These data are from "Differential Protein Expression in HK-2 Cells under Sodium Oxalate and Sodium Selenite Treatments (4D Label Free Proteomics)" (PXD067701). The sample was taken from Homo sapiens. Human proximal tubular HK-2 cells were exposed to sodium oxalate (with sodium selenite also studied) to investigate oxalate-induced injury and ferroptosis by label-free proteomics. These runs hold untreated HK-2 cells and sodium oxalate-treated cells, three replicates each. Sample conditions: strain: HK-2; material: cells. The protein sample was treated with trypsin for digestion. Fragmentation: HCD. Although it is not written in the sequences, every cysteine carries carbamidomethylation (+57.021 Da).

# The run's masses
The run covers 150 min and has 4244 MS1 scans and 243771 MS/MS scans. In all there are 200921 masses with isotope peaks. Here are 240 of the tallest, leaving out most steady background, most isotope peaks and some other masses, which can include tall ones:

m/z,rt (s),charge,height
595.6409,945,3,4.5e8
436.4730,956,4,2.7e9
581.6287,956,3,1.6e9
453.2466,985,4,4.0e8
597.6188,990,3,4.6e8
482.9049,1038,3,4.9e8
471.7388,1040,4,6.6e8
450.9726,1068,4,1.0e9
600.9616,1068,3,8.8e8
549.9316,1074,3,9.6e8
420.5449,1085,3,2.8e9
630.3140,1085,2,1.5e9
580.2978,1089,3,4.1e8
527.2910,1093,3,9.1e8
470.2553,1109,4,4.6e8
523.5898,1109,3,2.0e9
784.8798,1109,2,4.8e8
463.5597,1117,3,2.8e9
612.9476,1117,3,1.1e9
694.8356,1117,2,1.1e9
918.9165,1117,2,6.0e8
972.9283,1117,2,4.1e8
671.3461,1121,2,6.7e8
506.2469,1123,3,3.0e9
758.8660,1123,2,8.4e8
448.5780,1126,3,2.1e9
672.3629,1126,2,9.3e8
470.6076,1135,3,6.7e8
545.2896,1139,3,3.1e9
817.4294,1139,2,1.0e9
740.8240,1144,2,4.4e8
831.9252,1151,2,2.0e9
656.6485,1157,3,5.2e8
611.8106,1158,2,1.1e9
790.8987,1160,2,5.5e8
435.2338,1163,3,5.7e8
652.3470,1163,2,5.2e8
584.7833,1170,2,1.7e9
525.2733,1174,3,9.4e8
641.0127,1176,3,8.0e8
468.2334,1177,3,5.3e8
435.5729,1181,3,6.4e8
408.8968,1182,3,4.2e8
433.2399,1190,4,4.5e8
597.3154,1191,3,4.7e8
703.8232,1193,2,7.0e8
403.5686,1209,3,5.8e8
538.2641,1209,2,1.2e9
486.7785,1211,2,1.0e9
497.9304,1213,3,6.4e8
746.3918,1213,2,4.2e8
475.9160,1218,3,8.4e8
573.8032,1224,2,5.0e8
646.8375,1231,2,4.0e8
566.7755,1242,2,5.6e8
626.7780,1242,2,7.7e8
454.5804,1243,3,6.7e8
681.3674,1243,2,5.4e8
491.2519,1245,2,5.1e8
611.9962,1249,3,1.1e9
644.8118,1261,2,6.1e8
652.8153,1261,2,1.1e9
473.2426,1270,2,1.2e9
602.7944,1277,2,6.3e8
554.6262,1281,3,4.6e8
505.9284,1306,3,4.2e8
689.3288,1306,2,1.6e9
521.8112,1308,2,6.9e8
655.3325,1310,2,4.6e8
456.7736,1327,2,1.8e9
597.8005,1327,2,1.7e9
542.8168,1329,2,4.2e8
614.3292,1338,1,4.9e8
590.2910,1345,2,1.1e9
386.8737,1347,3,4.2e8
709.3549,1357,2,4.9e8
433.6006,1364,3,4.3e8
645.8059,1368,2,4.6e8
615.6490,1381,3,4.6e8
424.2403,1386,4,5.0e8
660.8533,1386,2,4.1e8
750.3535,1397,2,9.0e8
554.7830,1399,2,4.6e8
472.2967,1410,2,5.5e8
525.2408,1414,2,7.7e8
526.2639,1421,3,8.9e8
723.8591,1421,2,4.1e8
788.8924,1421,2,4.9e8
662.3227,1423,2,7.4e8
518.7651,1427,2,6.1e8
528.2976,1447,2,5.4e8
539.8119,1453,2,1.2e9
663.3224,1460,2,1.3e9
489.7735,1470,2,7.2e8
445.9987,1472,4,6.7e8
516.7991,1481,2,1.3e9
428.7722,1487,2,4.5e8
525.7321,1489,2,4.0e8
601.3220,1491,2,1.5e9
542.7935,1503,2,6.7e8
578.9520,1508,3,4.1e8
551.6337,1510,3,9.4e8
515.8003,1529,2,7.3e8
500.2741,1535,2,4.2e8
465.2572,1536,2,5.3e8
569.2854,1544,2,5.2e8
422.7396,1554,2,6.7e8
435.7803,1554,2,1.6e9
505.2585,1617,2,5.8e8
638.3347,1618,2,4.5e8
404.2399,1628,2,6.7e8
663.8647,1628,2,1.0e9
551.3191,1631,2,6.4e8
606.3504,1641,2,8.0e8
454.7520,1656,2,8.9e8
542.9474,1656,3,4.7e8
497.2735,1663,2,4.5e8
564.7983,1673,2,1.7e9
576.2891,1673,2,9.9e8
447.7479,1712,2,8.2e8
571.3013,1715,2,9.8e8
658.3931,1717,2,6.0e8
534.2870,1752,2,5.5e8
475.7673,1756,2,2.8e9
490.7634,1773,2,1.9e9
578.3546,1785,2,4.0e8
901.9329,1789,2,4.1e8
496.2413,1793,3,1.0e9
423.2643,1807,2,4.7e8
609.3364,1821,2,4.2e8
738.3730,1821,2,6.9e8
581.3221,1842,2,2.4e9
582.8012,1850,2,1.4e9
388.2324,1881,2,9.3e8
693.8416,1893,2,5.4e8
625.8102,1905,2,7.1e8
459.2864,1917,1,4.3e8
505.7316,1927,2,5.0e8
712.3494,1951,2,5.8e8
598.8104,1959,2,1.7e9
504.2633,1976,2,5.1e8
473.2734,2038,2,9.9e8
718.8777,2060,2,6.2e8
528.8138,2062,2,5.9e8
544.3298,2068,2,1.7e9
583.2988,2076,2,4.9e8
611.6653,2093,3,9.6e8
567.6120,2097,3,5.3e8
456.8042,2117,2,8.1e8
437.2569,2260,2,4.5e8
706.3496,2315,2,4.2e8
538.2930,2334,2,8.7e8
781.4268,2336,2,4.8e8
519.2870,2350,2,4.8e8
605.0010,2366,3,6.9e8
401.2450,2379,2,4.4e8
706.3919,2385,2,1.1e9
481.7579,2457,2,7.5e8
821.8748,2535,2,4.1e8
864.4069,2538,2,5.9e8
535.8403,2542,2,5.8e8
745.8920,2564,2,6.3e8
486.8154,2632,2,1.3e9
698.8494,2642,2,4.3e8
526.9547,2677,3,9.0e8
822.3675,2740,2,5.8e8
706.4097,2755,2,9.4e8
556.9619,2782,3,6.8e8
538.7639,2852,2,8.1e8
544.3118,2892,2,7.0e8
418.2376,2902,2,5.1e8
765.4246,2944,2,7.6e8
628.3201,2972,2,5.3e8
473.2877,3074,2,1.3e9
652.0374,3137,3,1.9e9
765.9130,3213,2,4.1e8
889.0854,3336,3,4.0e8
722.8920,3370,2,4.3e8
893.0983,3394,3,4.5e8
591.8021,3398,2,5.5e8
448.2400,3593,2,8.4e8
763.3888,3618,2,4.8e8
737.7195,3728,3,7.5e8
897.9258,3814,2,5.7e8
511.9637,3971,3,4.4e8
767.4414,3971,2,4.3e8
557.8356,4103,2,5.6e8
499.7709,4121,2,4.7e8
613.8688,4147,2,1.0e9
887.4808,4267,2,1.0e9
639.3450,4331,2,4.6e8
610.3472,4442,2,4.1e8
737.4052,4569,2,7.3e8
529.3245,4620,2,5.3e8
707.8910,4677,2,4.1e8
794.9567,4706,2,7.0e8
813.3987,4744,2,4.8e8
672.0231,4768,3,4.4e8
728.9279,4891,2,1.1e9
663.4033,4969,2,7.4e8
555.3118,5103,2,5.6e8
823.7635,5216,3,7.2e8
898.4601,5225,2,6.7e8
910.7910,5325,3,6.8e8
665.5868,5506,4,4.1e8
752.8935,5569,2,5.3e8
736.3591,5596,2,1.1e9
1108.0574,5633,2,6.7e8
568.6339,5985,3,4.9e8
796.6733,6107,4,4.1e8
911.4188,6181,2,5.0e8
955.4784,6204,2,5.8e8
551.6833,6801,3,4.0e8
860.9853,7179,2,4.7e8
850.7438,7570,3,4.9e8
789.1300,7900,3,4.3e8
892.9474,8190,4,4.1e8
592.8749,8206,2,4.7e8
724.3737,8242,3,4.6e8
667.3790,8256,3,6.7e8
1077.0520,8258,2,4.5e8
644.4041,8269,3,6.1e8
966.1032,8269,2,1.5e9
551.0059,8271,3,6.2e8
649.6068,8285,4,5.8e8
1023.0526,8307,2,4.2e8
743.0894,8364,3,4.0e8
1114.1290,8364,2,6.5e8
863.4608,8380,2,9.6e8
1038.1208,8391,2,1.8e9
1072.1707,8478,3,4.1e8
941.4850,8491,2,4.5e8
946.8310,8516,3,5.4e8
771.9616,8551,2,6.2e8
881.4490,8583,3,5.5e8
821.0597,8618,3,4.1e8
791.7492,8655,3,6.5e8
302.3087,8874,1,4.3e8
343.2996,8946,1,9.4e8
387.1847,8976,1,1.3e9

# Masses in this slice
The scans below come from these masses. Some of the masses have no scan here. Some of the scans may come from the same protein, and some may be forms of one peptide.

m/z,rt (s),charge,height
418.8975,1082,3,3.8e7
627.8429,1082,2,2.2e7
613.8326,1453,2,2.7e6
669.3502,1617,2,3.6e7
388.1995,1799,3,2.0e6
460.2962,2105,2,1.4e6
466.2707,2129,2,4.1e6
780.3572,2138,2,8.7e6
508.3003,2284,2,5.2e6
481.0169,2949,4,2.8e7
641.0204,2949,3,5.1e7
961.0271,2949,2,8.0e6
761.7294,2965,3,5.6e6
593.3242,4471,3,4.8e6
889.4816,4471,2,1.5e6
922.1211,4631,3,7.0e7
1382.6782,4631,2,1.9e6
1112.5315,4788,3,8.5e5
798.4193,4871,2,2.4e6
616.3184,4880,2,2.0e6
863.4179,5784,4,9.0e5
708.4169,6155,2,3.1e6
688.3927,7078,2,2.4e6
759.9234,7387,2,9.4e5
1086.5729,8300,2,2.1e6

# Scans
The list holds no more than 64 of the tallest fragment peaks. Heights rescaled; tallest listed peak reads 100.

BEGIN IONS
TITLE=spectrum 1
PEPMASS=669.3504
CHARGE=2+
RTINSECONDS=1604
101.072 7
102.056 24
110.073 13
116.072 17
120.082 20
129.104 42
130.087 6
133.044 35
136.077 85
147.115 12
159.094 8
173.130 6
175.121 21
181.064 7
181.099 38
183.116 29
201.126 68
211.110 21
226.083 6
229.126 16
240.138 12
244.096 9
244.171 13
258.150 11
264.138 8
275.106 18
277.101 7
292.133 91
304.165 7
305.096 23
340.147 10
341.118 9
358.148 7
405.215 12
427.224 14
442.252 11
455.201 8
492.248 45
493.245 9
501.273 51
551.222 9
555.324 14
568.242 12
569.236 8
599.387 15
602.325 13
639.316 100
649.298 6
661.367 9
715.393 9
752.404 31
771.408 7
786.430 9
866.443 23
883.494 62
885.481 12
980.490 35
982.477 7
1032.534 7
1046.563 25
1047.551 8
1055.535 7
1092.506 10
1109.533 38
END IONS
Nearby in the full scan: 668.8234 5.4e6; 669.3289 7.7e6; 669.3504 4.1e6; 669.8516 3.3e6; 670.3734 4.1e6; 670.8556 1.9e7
Fragment assignments: immonium Q = 101.07 | immonium E = 102.06 | y1-H2O = 129.10 | y1-NH3 = 130.09 | immonium Y = 136.08 | y1 = 147.12 | y2-NH3 = 258.15 | a2 = 264.14 | b2-NH3 = 275.11 | b2 = 292.13 | y8^2 = 442.25 | b3 = 455.20 | y4 = 501.27 | y5 = 602.33 | y6 = 715.39 | y7 = 786.43 | y8 = 883.49 | y9 = 1046.56
Putative peptide: YQYPALTPEQK [high]

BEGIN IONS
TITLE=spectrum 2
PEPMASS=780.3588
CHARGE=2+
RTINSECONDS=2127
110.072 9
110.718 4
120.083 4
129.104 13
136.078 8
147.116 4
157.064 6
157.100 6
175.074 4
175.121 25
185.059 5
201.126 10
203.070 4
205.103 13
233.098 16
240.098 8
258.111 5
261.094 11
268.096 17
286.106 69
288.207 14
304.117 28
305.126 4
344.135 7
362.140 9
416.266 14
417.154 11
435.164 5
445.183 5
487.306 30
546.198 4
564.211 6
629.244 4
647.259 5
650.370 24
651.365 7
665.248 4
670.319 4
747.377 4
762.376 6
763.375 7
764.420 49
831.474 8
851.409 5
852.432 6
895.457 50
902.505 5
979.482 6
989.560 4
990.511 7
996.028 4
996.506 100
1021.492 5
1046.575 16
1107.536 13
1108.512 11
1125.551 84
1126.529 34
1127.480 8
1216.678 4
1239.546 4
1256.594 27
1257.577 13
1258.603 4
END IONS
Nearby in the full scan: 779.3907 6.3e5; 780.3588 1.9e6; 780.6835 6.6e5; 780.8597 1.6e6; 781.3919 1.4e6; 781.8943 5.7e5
Fragment assignments: immonium Y = 136.08 | a2 = 175.07 | y1 = 175.12 | b2-H2O = 185.06 | b2 = 203.07 | int(TM-CO) = 205.10 | int(TM) = 233.10 | int(ME) = 261.09 | b3-H2O = 286.11 | y2 = 288.21 | b3 = 304.12 | int(TME) = 362.14 | y3 = 416.27 | b4 = 435.16 | y4 = 487.31 | b5-H2O = 546.20 | y5 = 650.37 | b6 = 665.25 | y11-H2O^2 = 670.32 | y6 = 764.42 | y7 = 895.46 | y8-NH3 = 979.48 | y8 = 996.51 | y9-H2O = 1107.54 | y9 = 1125.55 | y10 = 1256.59
Putative peptide: DSTMETMNYAQIR [high]

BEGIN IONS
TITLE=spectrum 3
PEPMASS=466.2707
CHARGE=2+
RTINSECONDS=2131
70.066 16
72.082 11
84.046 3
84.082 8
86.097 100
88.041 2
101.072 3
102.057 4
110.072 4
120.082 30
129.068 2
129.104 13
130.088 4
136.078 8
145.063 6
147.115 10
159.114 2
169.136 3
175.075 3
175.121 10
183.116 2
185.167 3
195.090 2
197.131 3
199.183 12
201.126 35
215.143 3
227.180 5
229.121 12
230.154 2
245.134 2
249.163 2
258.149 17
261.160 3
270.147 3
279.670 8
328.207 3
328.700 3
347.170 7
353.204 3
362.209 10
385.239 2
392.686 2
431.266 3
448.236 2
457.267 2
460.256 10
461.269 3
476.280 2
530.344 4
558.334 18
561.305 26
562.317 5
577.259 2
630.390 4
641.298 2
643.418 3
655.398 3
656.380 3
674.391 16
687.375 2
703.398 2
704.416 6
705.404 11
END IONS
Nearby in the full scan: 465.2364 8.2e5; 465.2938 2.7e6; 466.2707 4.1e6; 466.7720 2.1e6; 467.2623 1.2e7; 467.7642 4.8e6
Fragment assignments: immonium L/I = 86.10 | immonium D = 88.04 | b2 = 145.06 | y1 = 175.12 | a3 = 230.15 | b3 = 258.15 | y3 = 347.17 | y7-H2O^2 = 385.24 | precursor-H2O^2 = 457.27 | y4 = 460.26 | y5 = 561.31 | y6-H2O = 656.38 | y6 = 674.39
Putative peptide: SGLLTIGDR [high]

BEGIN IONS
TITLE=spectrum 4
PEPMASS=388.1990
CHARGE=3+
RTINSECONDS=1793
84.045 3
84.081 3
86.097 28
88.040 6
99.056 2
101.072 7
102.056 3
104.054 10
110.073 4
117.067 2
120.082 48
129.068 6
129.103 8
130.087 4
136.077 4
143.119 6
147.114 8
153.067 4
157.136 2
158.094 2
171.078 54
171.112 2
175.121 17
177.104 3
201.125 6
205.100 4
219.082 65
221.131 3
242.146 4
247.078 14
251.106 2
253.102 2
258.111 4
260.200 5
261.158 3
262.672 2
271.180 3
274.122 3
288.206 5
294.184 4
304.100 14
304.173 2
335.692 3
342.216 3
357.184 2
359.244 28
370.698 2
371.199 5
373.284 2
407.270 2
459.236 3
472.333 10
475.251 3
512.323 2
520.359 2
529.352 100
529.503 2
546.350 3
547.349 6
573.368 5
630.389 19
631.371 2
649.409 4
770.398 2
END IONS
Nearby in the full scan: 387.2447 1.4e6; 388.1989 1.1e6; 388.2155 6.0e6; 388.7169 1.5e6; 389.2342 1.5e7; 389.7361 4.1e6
Fragment assignments: immonium L/I = 86.10 | immonium D = 88.04 | immonium M = 104.05 | immonium H = 110.07 | a2 = 117.07 | immonium F = 120.08 | y1-NH3 = 158.09 | y1 = 175.12 | y4^2 = 262.67 | y2-NH3 = 271.18 | y2 = 288.21 | y7^2 = 459.24 | y6 = 770.40
Putative peptide: GSTFMDHVLR [low]

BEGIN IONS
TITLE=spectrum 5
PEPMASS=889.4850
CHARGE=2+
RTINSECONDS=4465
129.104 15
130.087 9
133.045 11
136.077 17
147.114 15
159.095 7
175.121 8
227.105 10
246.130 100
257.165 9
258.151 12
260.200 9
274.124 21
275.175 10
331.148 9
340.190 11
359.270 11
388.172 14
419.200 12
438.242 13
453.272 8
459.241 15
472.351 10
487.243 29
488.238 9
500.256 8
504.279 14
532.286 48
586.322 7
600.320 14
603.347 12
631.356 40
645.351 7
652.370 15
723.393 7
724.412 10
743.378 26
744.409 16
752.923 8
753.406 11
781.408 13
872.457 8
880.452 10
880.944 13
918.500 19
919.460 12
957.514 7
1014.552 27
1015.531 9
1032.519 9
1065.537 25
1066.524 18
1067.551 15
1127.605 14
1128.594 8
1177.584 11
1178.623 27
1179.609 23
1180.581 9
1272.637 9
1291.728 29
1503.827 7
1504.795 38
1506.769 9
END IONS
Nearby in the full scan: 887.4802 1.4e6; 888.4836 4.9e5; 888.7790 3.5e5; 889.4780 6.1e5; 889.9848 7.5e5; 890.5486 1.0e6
Fragment assignments: y1-H2O = 129.10 | y1-NH3 = 130.09 | a1 = 133.05 | immonium Y = 136.08 | y1 = 147.11 | a2 = 246.13 | y2-H2O = 257.17 | y2-NH3 = 258.15 | b2 = 274.12 | y2 = 275.18 | b3 = 331.15 | b4 = 388.17 | y3 = 438.24 | a5 = 459.24 | b5 = 487.24 | b6 = 600.32 | y5 = 652.37 | y12^2 = 724.41 | b13-H2O^2 = 743.38 | y13-NH3^2 = 744.41 | y13^2 = 752.92 | y6 = 781.41 | precursor-H2O^2 = 880.45 | precursor-NH3^2 = 880.94 | y8 = 1065.54 | y9 = 1178.62 | y10 = 1291.73 | y13 = 1504.80
Putative peptide: CIGGVILFHETLYQK [high]

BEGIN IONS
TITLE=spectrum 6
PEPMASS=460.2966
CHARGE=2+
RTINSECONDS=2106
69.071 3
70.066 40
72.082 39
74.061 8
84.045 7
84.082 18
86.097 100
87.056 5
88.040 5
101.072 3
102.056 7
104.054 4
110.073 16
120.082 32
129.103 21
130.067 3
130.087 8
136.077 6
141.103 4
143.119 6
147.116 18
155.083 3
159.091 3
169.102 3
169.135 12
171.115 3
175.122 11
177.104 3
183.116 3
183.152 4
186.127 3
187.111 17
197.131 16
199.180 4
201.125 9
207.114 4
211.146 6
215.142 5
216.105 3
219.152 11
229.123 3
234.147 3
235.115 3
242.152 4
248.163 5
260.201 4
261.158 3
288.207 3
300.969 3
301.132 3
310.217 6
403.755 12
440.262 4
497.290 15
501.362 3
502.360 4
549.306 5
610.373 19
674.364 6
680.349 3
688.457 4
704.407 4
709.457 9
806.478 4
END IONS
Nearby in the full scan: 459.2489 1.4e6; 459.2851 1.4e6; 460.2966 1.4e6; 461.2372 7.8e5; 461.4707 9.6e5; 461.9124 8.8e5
Fragment assignments: immonium P = 70.07 | immonium V = 72.08 | immonium L/I = 86.10 | int(LG-CO) = 143.12 | int(GP) = 155.08 | int(PV-CO) = 169.14 | int(LG) = 171.12 | y1 = 175.12 | a2 = 183.15 | int(PV) = 197.13 | b2 = 211.15 | b3 = 310.22 | y8^2 = 403.76 | y4 = 440.26 | y5 = 497.29 | y6 = 610.37 | y7 = 709.46
Putative peptide: IPVLGPAPR [medium]

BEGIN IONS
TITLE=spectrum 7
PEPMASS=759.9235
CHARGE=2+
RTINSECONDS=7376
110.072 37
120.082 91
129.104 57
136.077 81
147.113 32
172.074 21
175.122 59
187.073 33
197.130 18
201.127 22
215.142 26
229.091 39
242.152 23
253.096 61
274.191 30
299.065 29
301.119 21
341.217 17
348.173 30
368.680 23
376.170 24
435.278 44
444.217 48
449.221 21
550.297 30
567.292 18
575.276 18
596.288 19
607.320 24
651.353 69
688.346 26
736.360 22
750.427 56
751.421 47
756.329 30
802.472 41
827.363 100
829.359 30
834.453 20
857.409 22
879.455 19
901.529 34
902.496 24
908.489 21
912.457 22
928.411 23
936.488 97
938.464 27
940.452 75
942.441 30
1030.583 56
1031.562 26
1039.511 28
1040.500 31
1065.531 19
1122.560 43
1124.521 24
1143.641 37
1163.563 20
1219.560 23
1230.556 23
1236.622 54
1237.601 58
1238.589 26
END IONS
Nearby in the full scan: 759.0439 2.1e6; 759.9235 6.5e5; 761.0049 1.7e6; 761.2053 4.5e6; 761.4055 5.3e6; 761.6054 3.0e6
Fragment assignments: immonium F = 120.08 | y1-H2O = 129.10 | y1 = 147.11 | y2-NH3 = 201.13 | b3 = 229.09 | y7 = 802.47 | y8 = 901.53 | y9 = 1030.58 | y10 = 1143.64
Putative peptide: GGNFLEVTEQILAK [fairly high]

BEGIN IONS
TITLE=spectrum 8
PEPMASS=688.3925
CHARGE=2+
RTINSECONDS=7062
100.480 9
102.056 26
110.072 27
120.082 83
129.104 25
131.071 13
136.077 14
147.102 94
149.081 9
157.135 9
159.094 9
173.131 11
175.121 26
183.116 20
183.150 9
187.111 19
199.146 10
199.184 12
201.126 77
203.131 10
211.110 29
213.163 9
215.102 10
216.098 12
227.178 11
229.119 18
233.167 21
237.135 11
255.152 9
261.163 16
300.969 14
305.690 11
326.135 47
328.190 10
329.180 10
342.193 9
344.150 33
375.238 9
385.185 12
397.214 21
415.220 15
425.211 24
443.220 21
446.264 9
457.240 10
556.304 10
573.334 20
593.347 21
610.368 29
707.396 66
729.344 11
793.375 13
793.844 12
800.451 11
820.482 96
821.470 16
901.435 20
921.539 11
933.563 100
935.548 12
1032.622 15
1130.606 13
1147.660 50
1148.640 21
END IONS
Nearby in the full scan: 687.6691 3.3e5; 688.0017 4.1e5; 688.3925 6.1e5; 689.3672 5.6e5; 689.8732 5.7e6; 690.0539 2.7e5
Fragment assignments: a1 = 102.06 | immonium F = 120.08 | y1 = 175.12 | int(LI-CO) = 199.18 | a2 = 201.13 | b2-H2O = 211.11 | int(VL) = 213.16 | int(LI) = 227.18 | b2 = 229.12 | b3-H2O = 326.14 | int(DVL) = 328.19 | b3 = 344.15 | y3 = 375.24 | b4-H2O = 425.21 | b4 = 443.22 | b5 = 556.30 | y5 = 593.35 | y6 = 707.40 | y7 = 820.48 | y8 = 933.56 | y9 = 1032.62 | y10 = 1147.66
Putative peptide: EVDVLINFASLR [high]

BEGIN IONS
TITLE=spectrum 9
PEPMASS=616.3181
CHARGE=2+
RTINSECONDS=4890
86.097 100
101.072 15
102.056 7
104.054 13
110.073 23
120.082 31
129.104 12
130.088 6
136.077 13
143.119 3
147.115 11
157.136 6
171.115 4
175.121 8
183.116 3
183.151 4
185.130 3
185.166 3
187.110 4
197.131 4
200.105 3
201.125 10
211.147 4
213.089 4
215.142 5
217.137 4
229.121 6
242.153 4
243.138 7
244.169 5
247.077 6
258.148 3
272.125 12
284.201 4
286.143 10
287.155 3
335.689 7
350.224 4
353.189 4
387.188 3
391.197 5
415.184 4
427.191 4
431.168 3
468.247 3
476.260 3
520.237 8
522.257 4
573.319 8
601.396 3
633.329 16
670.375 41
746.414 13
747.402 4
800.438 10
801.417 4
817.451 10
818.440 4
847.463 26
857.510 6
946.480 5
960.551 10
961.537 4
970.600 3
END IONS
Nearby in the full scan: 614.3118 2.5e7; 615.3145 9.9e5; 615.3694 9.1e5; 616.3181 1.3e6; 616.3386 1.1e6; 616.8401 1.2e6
Fragment assignments: immonium L/I = 86.10 | immonium E = 102.06 | immonium F = 120.08 | y1 = 175.12 | a3 = 258.15 | b3 = 286.14 | y5^2 = 287.16 | y6^2 = 335.69 | a4 = 387.19 | b4 = 415.18 | y4 = 476.26 | y5 = 573.32 | y6 = 670.38 | y7 = 817.45 | y8 = 946.48
Putative peptide: GDIEFPPPFGR [high]

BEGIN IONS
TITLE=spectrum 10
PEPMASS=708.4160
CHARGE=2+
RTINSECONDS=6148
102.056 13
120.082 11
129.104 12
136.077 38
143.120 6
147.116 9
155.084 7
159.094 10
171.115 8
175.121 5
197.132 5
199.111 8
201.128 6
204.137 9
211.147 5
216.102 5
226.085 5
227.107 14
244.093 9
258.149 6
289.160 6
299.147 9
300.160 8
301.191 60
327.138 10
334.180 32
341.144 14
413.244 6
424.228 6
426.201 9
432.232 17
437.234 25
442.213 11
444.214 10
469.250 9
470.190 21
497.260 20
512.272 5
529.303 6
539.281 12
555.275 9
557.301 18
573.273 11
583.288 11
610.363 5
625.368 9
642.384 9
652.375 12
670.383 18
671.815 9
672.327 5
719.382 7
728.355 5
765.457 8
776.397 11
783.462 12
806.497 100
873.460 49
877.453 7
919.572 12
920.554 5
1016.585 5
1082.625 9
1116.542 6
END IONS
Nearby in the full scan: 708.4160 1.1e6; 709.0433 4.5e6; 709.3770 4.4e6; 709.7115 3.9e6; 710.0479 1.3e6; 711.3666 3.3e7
Fragment assignments: immonium Y = 136.08 | a2 = 143.12 | b2 = 171.12 | y1 = 175.12 | b3 = 334.18 | y6 = 610.36 | y8 = 806.50 | y9 = 919.57
Putative peptide: GIYYIPVLGPAPR [high]

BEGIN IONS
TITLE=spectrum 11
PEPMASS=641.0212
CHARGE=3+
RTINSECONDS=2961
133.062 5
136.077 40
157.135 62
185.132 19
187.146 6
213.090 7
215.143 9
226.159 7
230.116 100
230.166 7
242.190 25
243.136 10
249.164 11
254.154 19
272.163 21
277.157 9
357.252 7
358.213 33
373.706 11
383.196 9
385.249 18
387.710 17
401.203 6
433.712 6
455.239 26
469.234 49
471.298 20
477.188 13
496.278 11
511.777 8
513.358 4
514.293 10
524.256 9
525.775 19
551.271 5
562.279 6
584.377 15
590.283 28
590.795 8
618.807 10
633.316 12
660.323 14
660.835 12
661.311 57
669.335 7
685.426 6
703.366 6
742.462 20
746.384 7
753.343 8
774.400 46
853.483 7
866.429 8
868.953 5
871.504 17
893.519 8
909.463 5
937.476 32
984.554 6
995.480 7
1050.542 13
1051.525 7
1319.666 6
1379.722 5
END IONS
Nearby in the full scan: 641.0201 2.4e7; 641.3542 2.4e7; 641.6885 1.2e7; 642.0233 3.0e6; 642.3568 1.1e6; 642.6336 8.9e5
Fragment assignments: y1 = 133.06 | immonium Y = 136.08 | a2 = 157.14 | b2 = 185.13 | int(TL-CO) = 187.15 | y2-NH3 = 213.09 | int(TL) = 215.14 | int(KP) = 226.16 | y2 = 230.12 | int(LK) = 242.19 | int(LE) = 243.14 | int(IY-CO) = 249.16 | b3-H2O = 254.15 | b3 = 272.16 | int(IY) = 277.16 | y3 = 358.21 | int(GTLL) = 385.25 | int(LEGT) = 401.20 | b8^2 = 469.23 | y4 = 471.30 | int(SDHH) = 477.19 | b5 = 524.26 | b9^2 = 525.78 | y5 = 584.38 | b11^2 = 618.81 | a6 = 633.32 | b12-H2O^2 = 660.32 | b6 = 661.31 | b12^2 = 669.34 | y6 = 685.43 | y7 = 742.46 | b7 = 774.40 | y8-H2O = 853.48 | y15^2 = 868.95 | y8 = 871.50 | a8 = 909.46 | b8 = 937.48 | b9 = 1050.54 | b12-H2O = 1319.67
Putative peptide: ALSDHHIYLEGTLLKPN [high]

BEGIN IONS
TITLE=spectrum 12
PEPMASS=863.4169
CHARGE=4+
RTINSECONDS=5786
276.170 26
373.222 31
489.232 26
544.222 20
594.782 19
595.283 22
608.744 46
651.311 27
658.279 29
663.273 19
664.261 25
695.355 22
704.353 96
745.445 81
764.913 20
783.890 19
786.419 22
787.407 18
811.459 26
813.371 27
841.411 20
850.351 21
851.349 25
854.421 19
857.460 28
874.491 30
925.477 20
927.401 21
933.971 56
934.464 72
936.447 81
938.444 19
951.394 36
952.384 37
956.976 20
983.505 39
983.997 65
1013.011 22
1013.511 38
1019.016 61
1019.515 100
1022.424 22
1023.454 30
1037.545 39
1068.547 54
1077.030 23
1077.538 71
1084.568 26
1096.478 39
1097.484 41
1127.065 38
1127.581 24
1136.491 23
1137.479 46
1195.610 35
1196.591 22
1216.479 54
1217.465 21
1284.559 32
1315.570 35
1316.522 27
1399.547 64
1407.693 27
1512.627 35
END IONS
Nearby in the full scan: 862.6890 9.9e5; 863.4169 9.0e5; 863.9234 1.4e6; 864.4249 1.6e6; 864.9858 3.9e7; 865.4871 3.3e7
Fragment assignments: no ion series assigned
Putative peptide: no peptide assigned

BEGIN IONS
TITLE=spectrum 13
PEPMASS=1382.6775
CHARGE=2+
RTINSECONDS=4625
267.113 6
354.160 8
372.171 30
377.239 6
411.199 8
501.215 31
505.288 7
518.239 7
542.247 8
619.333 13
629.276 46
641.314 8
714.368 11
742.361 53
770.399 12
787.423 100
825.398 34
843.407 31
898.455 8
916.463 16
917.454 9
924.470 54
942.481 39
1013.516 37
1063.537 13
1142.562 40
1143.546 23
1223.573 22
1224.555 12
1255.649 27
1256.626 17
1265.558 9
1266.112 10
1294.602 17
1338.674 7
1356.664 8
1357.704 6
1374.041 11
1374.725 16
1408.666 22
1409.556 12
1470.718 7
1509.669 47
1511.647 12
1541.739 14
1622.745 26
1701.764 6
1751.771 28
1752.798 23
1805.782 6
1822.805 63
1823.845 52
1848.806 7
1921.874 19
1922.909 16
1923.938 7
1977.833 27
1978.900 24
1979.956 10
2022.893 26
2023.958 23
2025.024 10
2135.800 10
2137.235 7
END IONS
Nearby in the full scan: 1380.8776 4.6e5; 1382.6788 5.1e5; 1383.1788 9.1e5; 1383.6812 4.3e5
Fragment assignments: int(HE) = 267.11 | b3-H2O = 354.16 | b3 = 372.17 | b4 = 501.22 | y4 = 505.29 | int(PANQM) = 542.25 | y5 = 619.33 | b5 = 629.28 | int(PANQMV) = 641.31 | a6 = 714.37 | b6 = 742.36 | y7-NH3 = 770.40 | y7 = 787.42 | b7-H2O = 825.40 | b7 = 843.41 | y8-H2O = 898.46 | y8 = 916.46 | b8-H2O = 924.47 | b8 = 942.48 | b9 = 1013.52 | y9 = 1063.54 | b10 = 1142.56 | y10 = 1223.57 | b11 = 1255.65 | y22-H2O^2 = 1256.63 | y11 = 1294.60 | b12-H2O = 1338.67 | y12 = 1408.67 | b13 = 1470.72
Putative peptide: AYHEQLTVAEITNACFEPANQMVK [high]

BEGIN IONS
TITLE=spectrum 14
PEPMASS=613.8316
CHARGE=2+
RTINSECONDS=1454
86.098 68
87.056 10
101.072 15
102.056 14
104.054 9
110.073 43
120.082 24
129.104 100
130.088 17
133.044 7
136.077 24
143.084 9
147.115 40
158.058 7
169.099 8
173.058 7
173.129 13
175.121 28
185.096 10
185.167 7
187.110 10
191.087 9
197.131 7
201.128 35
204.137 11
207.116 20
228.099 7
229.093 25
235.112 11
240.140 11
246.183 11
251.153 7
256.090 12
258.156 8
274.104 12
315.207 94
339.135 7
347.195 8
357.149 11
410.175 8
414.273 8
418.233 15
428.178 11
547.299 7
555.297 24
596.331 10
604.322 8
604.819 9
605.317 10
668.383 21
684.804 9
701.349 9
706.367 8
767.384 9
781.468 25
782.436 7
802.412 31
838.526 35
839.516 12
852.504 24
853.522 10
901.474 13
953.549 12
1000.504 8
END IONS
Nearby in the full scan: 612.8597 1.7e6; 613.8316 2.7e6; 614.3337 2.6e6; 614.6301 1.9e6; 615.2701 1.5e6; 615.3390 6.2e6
Fragment assignments: immonium L/I = 86.10 | immonium E = 102.06 | immonium H = 110.07 | y1-H2O = 129.10 | y1-NH3 = 130.09 | y1 = 147.12 | b2 = 173.06 | b3-H2O = 256.09 | b3 = 274.10 | y3 = 347.20 | b4-H2O = 357.15 | y4 = 418.23 | b5-H2O = 428.18 | y11-H2O^2 = 547.30 | y5 = 555.30 | precursor-H2O^2 = 604.82 | precursor-NH3^2 = 605.32 | y6 = 668.38 | y7 = 781.47 | y8 = 852.50 | y9 = 953.55
Putative peptide: N[Deamidated]GTTALIHAAEK [fairly high]

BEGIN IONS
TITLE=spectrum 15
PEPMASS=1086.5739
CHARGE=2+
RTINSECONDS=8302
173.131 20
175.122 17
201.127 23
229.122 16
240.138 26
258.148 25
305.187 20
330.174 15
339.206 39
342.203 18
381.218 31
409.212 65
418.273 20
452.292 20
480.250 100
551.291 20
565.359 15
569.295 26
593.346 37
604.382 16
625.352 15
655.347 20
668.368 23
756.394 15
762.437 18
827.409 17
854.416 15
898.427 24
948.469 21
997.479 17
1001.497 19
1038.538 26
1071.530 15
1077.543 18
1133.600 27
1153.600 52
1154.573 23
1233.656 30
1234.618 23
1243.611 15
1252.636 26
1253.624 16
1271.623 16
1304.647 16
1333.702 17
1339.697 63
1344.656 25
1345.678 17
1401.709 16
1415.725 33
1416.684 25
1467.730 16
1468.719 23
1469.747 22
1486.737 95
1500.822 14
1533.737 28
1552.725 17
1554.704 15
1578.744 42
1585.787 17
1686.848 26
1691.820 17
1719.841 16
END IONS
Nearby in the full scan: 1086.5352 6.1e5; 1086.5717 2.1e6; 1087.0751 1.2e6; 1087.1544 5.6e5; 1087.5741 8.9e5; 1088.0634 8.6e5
Fragment assignments: b3-H2O = 240.14 | b3 = 258.15 | y3 = 305.19 | b4-H2O = 339.21 | y4 = 418.27 | b6-H2O = 569.30 | b7-H2O = 668.37 | y8 = 762.44 | y10 = 1038.54 | precursor-H2O^2 = 1077.54 | y12-H2O = 1234.62 | y12 = 1252.64 | y13 = 1339.70 | y14-H2O = 1468.72 | y14 = 1486.74 | y15 = 1585.79 | y16 = 1686.85
Putative peptide: GVTVETVFSVDEFSASVLTGK [high]

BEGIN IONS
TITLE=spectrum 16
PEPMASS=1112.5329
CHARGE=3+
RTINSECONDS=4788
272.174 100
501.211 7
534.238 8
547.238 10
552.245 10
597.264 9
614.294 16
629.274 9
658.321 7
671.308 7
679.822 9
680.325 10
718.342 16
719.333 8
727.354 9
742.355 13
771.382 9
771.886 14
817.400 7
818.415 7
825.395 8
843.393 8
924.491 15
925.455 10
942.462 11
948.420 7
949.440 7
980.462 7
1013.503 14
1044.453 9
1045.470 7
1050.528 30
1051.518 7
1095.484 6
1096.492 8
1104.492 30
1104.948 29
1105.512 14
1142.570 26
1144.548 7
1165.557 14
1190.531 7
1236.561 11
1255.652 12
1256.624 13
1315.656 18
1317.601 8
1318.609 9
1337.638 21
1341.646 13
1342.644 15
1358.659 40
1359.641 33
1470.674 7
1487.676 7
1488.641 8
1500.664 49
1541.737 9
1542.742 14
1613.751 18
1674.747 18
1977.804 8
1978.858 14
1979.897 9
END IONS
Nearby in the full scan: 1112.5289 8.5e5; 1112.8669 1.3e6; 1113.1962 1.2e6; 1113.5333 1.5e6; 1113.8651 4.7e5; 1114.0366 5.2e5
Compared with scan 13, the neutral mass is about 571.24 Da heavier. Shared peaks include that scan's b4, b5, b6, b7, b8, b9, b10 and b11. Moved by the same mass: scan 13's y8 to 1487.68 (y12 here).
Fragment assignments: y2 = 272.17 | b4 = 501.21 | y4 = 547.24 | b5 = 629.27 | y11-NH3^2 = 671.31 | y11^2 = 679.82 | y11^2 iso1 = 680.33 | y5 = 718.34 | b13-NH3^2 = 727.35 | b6 = 742.36 | b14^2 = 771.38 | b14^2 iso1 = 771.89 | y6 = 817.40 | b7-H2O = 825.40 | b7 = 843.39 | b8-NH3 = 925.46 | b8 = 942.46 | b17-H2O^2 = 980.46 | b9 = 1013.50 | b10 = 1142.57 | y9 = 1190.53 | b11 = 1255.65 | y12-NH3 = 1470.67 | y12 = 1487.68 | b14 = 1541.74 | b14 iso1 = 1542.74
Putative peptide: AYHEQLTVAEITNACFEPANQMVK[Carbamyl]CDPR [fairly high]

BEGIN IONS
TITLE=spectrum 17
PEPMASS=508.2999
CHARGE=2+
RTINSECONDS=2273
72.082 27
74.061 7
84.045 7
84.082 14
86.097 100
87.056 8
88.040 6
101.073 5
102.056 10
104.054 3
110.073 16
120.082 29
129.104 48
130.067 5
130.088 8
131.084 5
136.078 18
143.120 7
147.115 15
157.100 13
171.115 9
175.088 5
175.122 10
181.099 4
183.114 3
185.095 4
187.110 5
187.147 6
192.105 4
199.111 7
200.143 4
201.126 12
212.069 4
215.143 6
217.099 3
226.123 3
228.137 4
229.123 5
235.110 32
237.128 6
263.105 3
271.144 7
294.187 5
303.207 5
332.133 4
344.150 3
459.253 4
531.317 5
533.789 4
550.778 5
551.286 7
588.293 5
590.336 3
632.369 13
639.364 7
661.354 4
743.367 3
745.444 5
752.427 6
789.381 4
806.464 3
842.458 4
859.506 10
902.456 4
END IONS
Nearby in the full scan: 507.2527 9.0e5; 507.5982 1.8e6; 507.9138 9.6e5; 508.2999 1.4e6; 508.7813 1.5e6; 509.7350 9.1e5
Fragment assignments: immonium V = 72.08 | immonium T = 74.06 | immonium K-NH3 = 84.08 | immonium L/I = 86.10 | immonium N = 87.06 | immonium D = 88.04 | a2 = 129.10 | y1-NH3 = 130.09 | y1 = 147.12 | b2 = 157.10 | int(LT-CO) = 187.15 | int(NL-CO) = 200.14 | int(LD-CO) = 201.13 | int(LT) = 215.14 | int(NL) = 228.14 | int(LD) = 229.12 | b3 = 271.14 | y3 = 303.21 | y5 = 531.32 | y6 = 632.37 | y7 = 745.44 | y8 = 859.51
Putative peptide: GVNLTLDGVK [fairly high]

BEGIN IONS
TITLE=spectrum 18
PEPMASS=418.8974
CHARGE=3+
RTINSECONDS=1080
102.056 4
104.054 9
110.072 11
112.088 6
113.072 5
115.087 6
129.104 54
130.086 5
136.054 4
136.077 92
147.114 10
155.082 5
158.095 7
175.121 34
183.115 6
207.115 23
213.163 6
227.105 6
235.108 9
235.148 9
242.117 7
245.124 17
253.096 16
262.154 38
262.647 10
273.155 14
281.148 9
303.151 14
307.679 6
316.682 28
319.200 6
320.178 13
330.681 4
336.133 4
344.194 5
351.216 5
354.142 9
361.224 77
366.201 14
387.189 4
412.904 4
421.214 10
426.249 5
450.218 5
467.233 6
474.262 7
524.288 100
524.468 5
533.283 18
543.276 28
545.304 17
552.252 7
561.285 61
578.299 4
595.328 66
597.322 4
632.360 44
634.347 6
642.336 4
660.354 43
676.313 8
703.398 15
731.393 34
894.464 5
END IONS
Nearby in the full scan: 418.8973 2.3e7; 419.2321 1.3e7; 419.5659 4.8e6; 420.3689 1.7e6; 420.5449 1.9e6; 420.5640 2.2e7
Fragment assignments: immonium R-NH3 = 112.09 | immonium Y = 136.08 | int(PG) = 155.08 | y1-NH3 = 158.10 | y1 = 175.12 | int(PGS) = 242.12 | y2 = 262.15 | y4^2 = 262.65 | b5^2 = 281.15 | b2-NH3 = 303.15 | b2 = 320.18 | b6^2 = 330.68 | y3-NH3 = 344.19 | y3 = 361.22 | b7^2 = 366.20 | int(SVAY) = 421.21 | y4 = 524.29 | b5-H2O = 543.28 | b5 = 561.29 | y5-NH3 = 578.30 | y5 = 595.33 | a6 = 632.36 | b6 = 660.35 | a7 = 703.40 | b7 = 731.39 | b8 = 894.46
Putative peptide: YRPGSVAYVSR [high]

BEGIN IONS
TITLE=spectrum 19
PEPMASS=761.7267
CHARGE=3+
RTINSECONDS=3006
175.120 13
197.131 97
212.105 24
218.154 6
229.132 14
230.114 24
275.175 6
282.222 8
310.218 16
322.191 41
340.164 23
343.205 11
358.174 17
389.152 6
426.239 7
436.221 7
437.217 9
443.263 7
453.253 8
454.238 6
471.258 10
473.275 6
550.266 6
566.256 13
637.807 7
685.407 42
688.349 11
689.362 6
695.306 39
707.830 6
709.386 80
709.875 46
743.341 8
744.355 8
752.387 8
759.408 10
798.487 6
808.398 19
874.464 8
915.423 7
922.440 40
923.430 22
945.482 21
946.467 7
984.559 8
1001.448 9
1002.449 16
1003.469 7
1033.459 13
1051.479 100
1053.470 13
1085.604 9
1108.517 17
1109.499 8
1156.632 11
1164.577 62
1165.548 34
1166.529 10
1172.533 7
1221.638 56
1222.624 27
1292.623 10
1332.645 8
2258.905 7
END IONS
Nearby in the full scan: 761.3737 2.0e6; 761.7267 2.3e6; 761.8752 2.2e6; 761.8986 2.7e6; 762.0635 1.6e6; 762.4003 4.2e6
Fragment assignments: y1 = 175.12 | b4^2 = 212.11 | y6^2 = 343.21 | y6 = 685.41 | b13^2 = 707.83 | b14^2 = 743.34 | y7 = 798.49 | y9 = 984.56 | y10 = 1085.60 | b10-H2O = 1109.50 | y11 = 1156.63
Putative peptide: HLDGKDENFAATDAIPSNVLR [fairly high]
Apparently also in the isolation window: AGTQIENIEEDFR [z=2] - b3 = 230.11 | y2 = 322.19 | b4 = 358.17 | y3 = 437.22 | b5 = 471.26 | y5 = 695.31 | y7 = 922.44 | y8 = 1051.48 | y10 = 1292.62

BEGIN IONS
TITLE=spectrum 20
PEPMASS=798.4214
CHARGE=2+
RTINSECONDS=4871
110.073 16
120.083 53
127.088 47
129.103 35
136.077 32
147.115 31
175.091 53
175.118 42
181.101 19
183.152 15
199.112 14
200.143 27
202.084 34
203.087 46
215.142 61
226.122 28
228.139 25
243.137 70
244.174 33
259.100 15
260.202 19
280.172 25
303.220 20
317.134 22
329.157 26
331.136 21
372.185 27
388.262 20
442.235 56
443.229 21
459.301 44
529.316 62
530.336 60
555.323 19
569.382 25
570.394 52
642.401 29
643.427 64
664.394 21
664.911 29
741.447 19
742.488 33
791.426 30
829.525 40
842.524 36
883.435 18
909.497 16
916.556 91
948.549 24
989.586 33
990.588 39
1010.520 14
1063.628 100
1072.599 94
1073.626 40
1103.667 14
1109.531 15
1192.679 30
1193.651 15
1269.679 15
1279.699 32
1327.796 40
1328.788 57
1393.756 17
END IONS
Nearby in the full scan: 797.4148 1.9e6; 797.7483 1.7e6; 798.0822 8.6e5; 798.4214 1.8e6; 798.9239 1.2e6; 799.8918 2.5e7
Fragment assignments: immonium F = 120.08 | y1-H2O = 129.10 | y1 = 147.12 | a2 = 175.09 | b2 = 203.09 | y2 = 260.20 | b3 = 317.13 | y3 = 388.26 | y4 = 459.30 | y5 = 530.34 | y6 = 643.43 | y7 = 742.49 | y8 = 829.53 | y9 = 916.56 | y10 = 1063.63 | y11 = 1192.68 | y12 = 1279.70 | y13 = 1393.76
Putative peptide: AMNSEFSSVLAAQLK [high]

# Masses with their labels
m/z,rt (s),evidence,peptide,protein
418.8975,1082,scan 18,YRPGSVAYVSR,ACLY
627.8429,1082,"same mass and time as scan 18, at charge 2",YRPGSVAYVSR,ACLY
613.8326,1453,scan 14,N[Deamidated]GTTALIHAAEK,MPHOSPH8
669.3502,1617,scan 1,YQYPALTPEQK,ALDOA
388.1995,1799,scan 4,GSTFMDHVLR (uncertain),"ACLY, if the peptide is right"
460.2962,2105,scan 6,IPVLGPAPR (uncertain),"NOL10, if the peptide is right"
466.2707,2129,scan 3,SGLLTIGDR,ACLY
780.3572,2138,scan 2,DSTMETMNYAQIR,ACLY
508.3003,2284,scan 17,GVNLTLDGVK,ACLY
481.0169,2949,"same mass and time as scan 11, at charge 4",ALSDHHIYLEGTLLKPN,ALDOA
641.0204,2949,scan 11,ALSDHHIYLEGTLLKPN,ALDOA
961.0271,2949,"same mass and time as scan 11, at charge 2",ALSDHHIYLEGTLLKPN,ALDOA
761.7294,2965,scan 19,HLDGKDENFAATDAIPSNVLR,MPHOSPH8
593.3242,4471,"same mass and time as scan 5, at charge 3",CIGGVILFHETLYQK,ALDOA
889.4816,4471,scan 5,CIGGVILFHETLYQK,ALDOA
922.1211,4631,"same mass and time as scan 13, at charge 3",AYHEQLTVAEITNACFEPANQMVK,TUBA1C
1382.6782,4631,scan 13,AYHEQLTVAEITNACFEPANQMVK,TUBA1C
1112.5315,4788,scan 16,AYHEQLTVAEITNACFEPANQMVK[Carbamyl]CDPR,TUBA1C
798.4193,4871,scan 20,AMNSEFSSVLAAQLK,VAMP7
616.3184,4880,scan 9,GDIEFPPPFGR,ACLY
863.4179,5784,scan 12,unlabelled,-
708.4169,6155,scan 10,GIYYIPVLGPAPR,NOL10
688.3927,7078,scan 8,EVDVLINFASLR,ACLY
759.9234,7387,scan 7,GGNFLEVTEQILAK,VAMP7
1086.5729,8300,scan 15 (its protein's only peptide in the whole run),GVTVETVFSVDEFSASVLTGK,F2RL1 (rests on one peptide)

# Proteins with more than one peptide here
- Scans 1, 5 and 11: 3 peptides of Fructose-bisphosphate aldolase A (ALDOA, P04075). These scans cover residues 3-13, 73-87 and 216-232 of its 364 residues.
- Scans 2, 3, 8, 9, 17 and 18: 6 peptides of ATP-citrate synthase (ACLY, P53396). These scans cover residues 73-82, 234-244, 565-576, 580-592, 652-662 and 926-934 of its 1101 residues. Scan 4 may belong here too.
- Scans 7 and 20: 2 peptides of Vesicle-associated membrane protein 7 (VAMP7, P51809). These scans cover residues 22-35 and 101-115 of its 220 residues.
- Scans 13 and 16: 2 peptides of Tubulin alpha-1C chain (TUBA1C, Q9BQE3). These scans cover residues 281-308 of its 449 residues.
- Scans 14 and 19: 2 peptides of M-phase phosphoprotein 8 (MPHOSPH8, Q99549). These scans cover residues 551-571 and 633-644 of its 860 residues.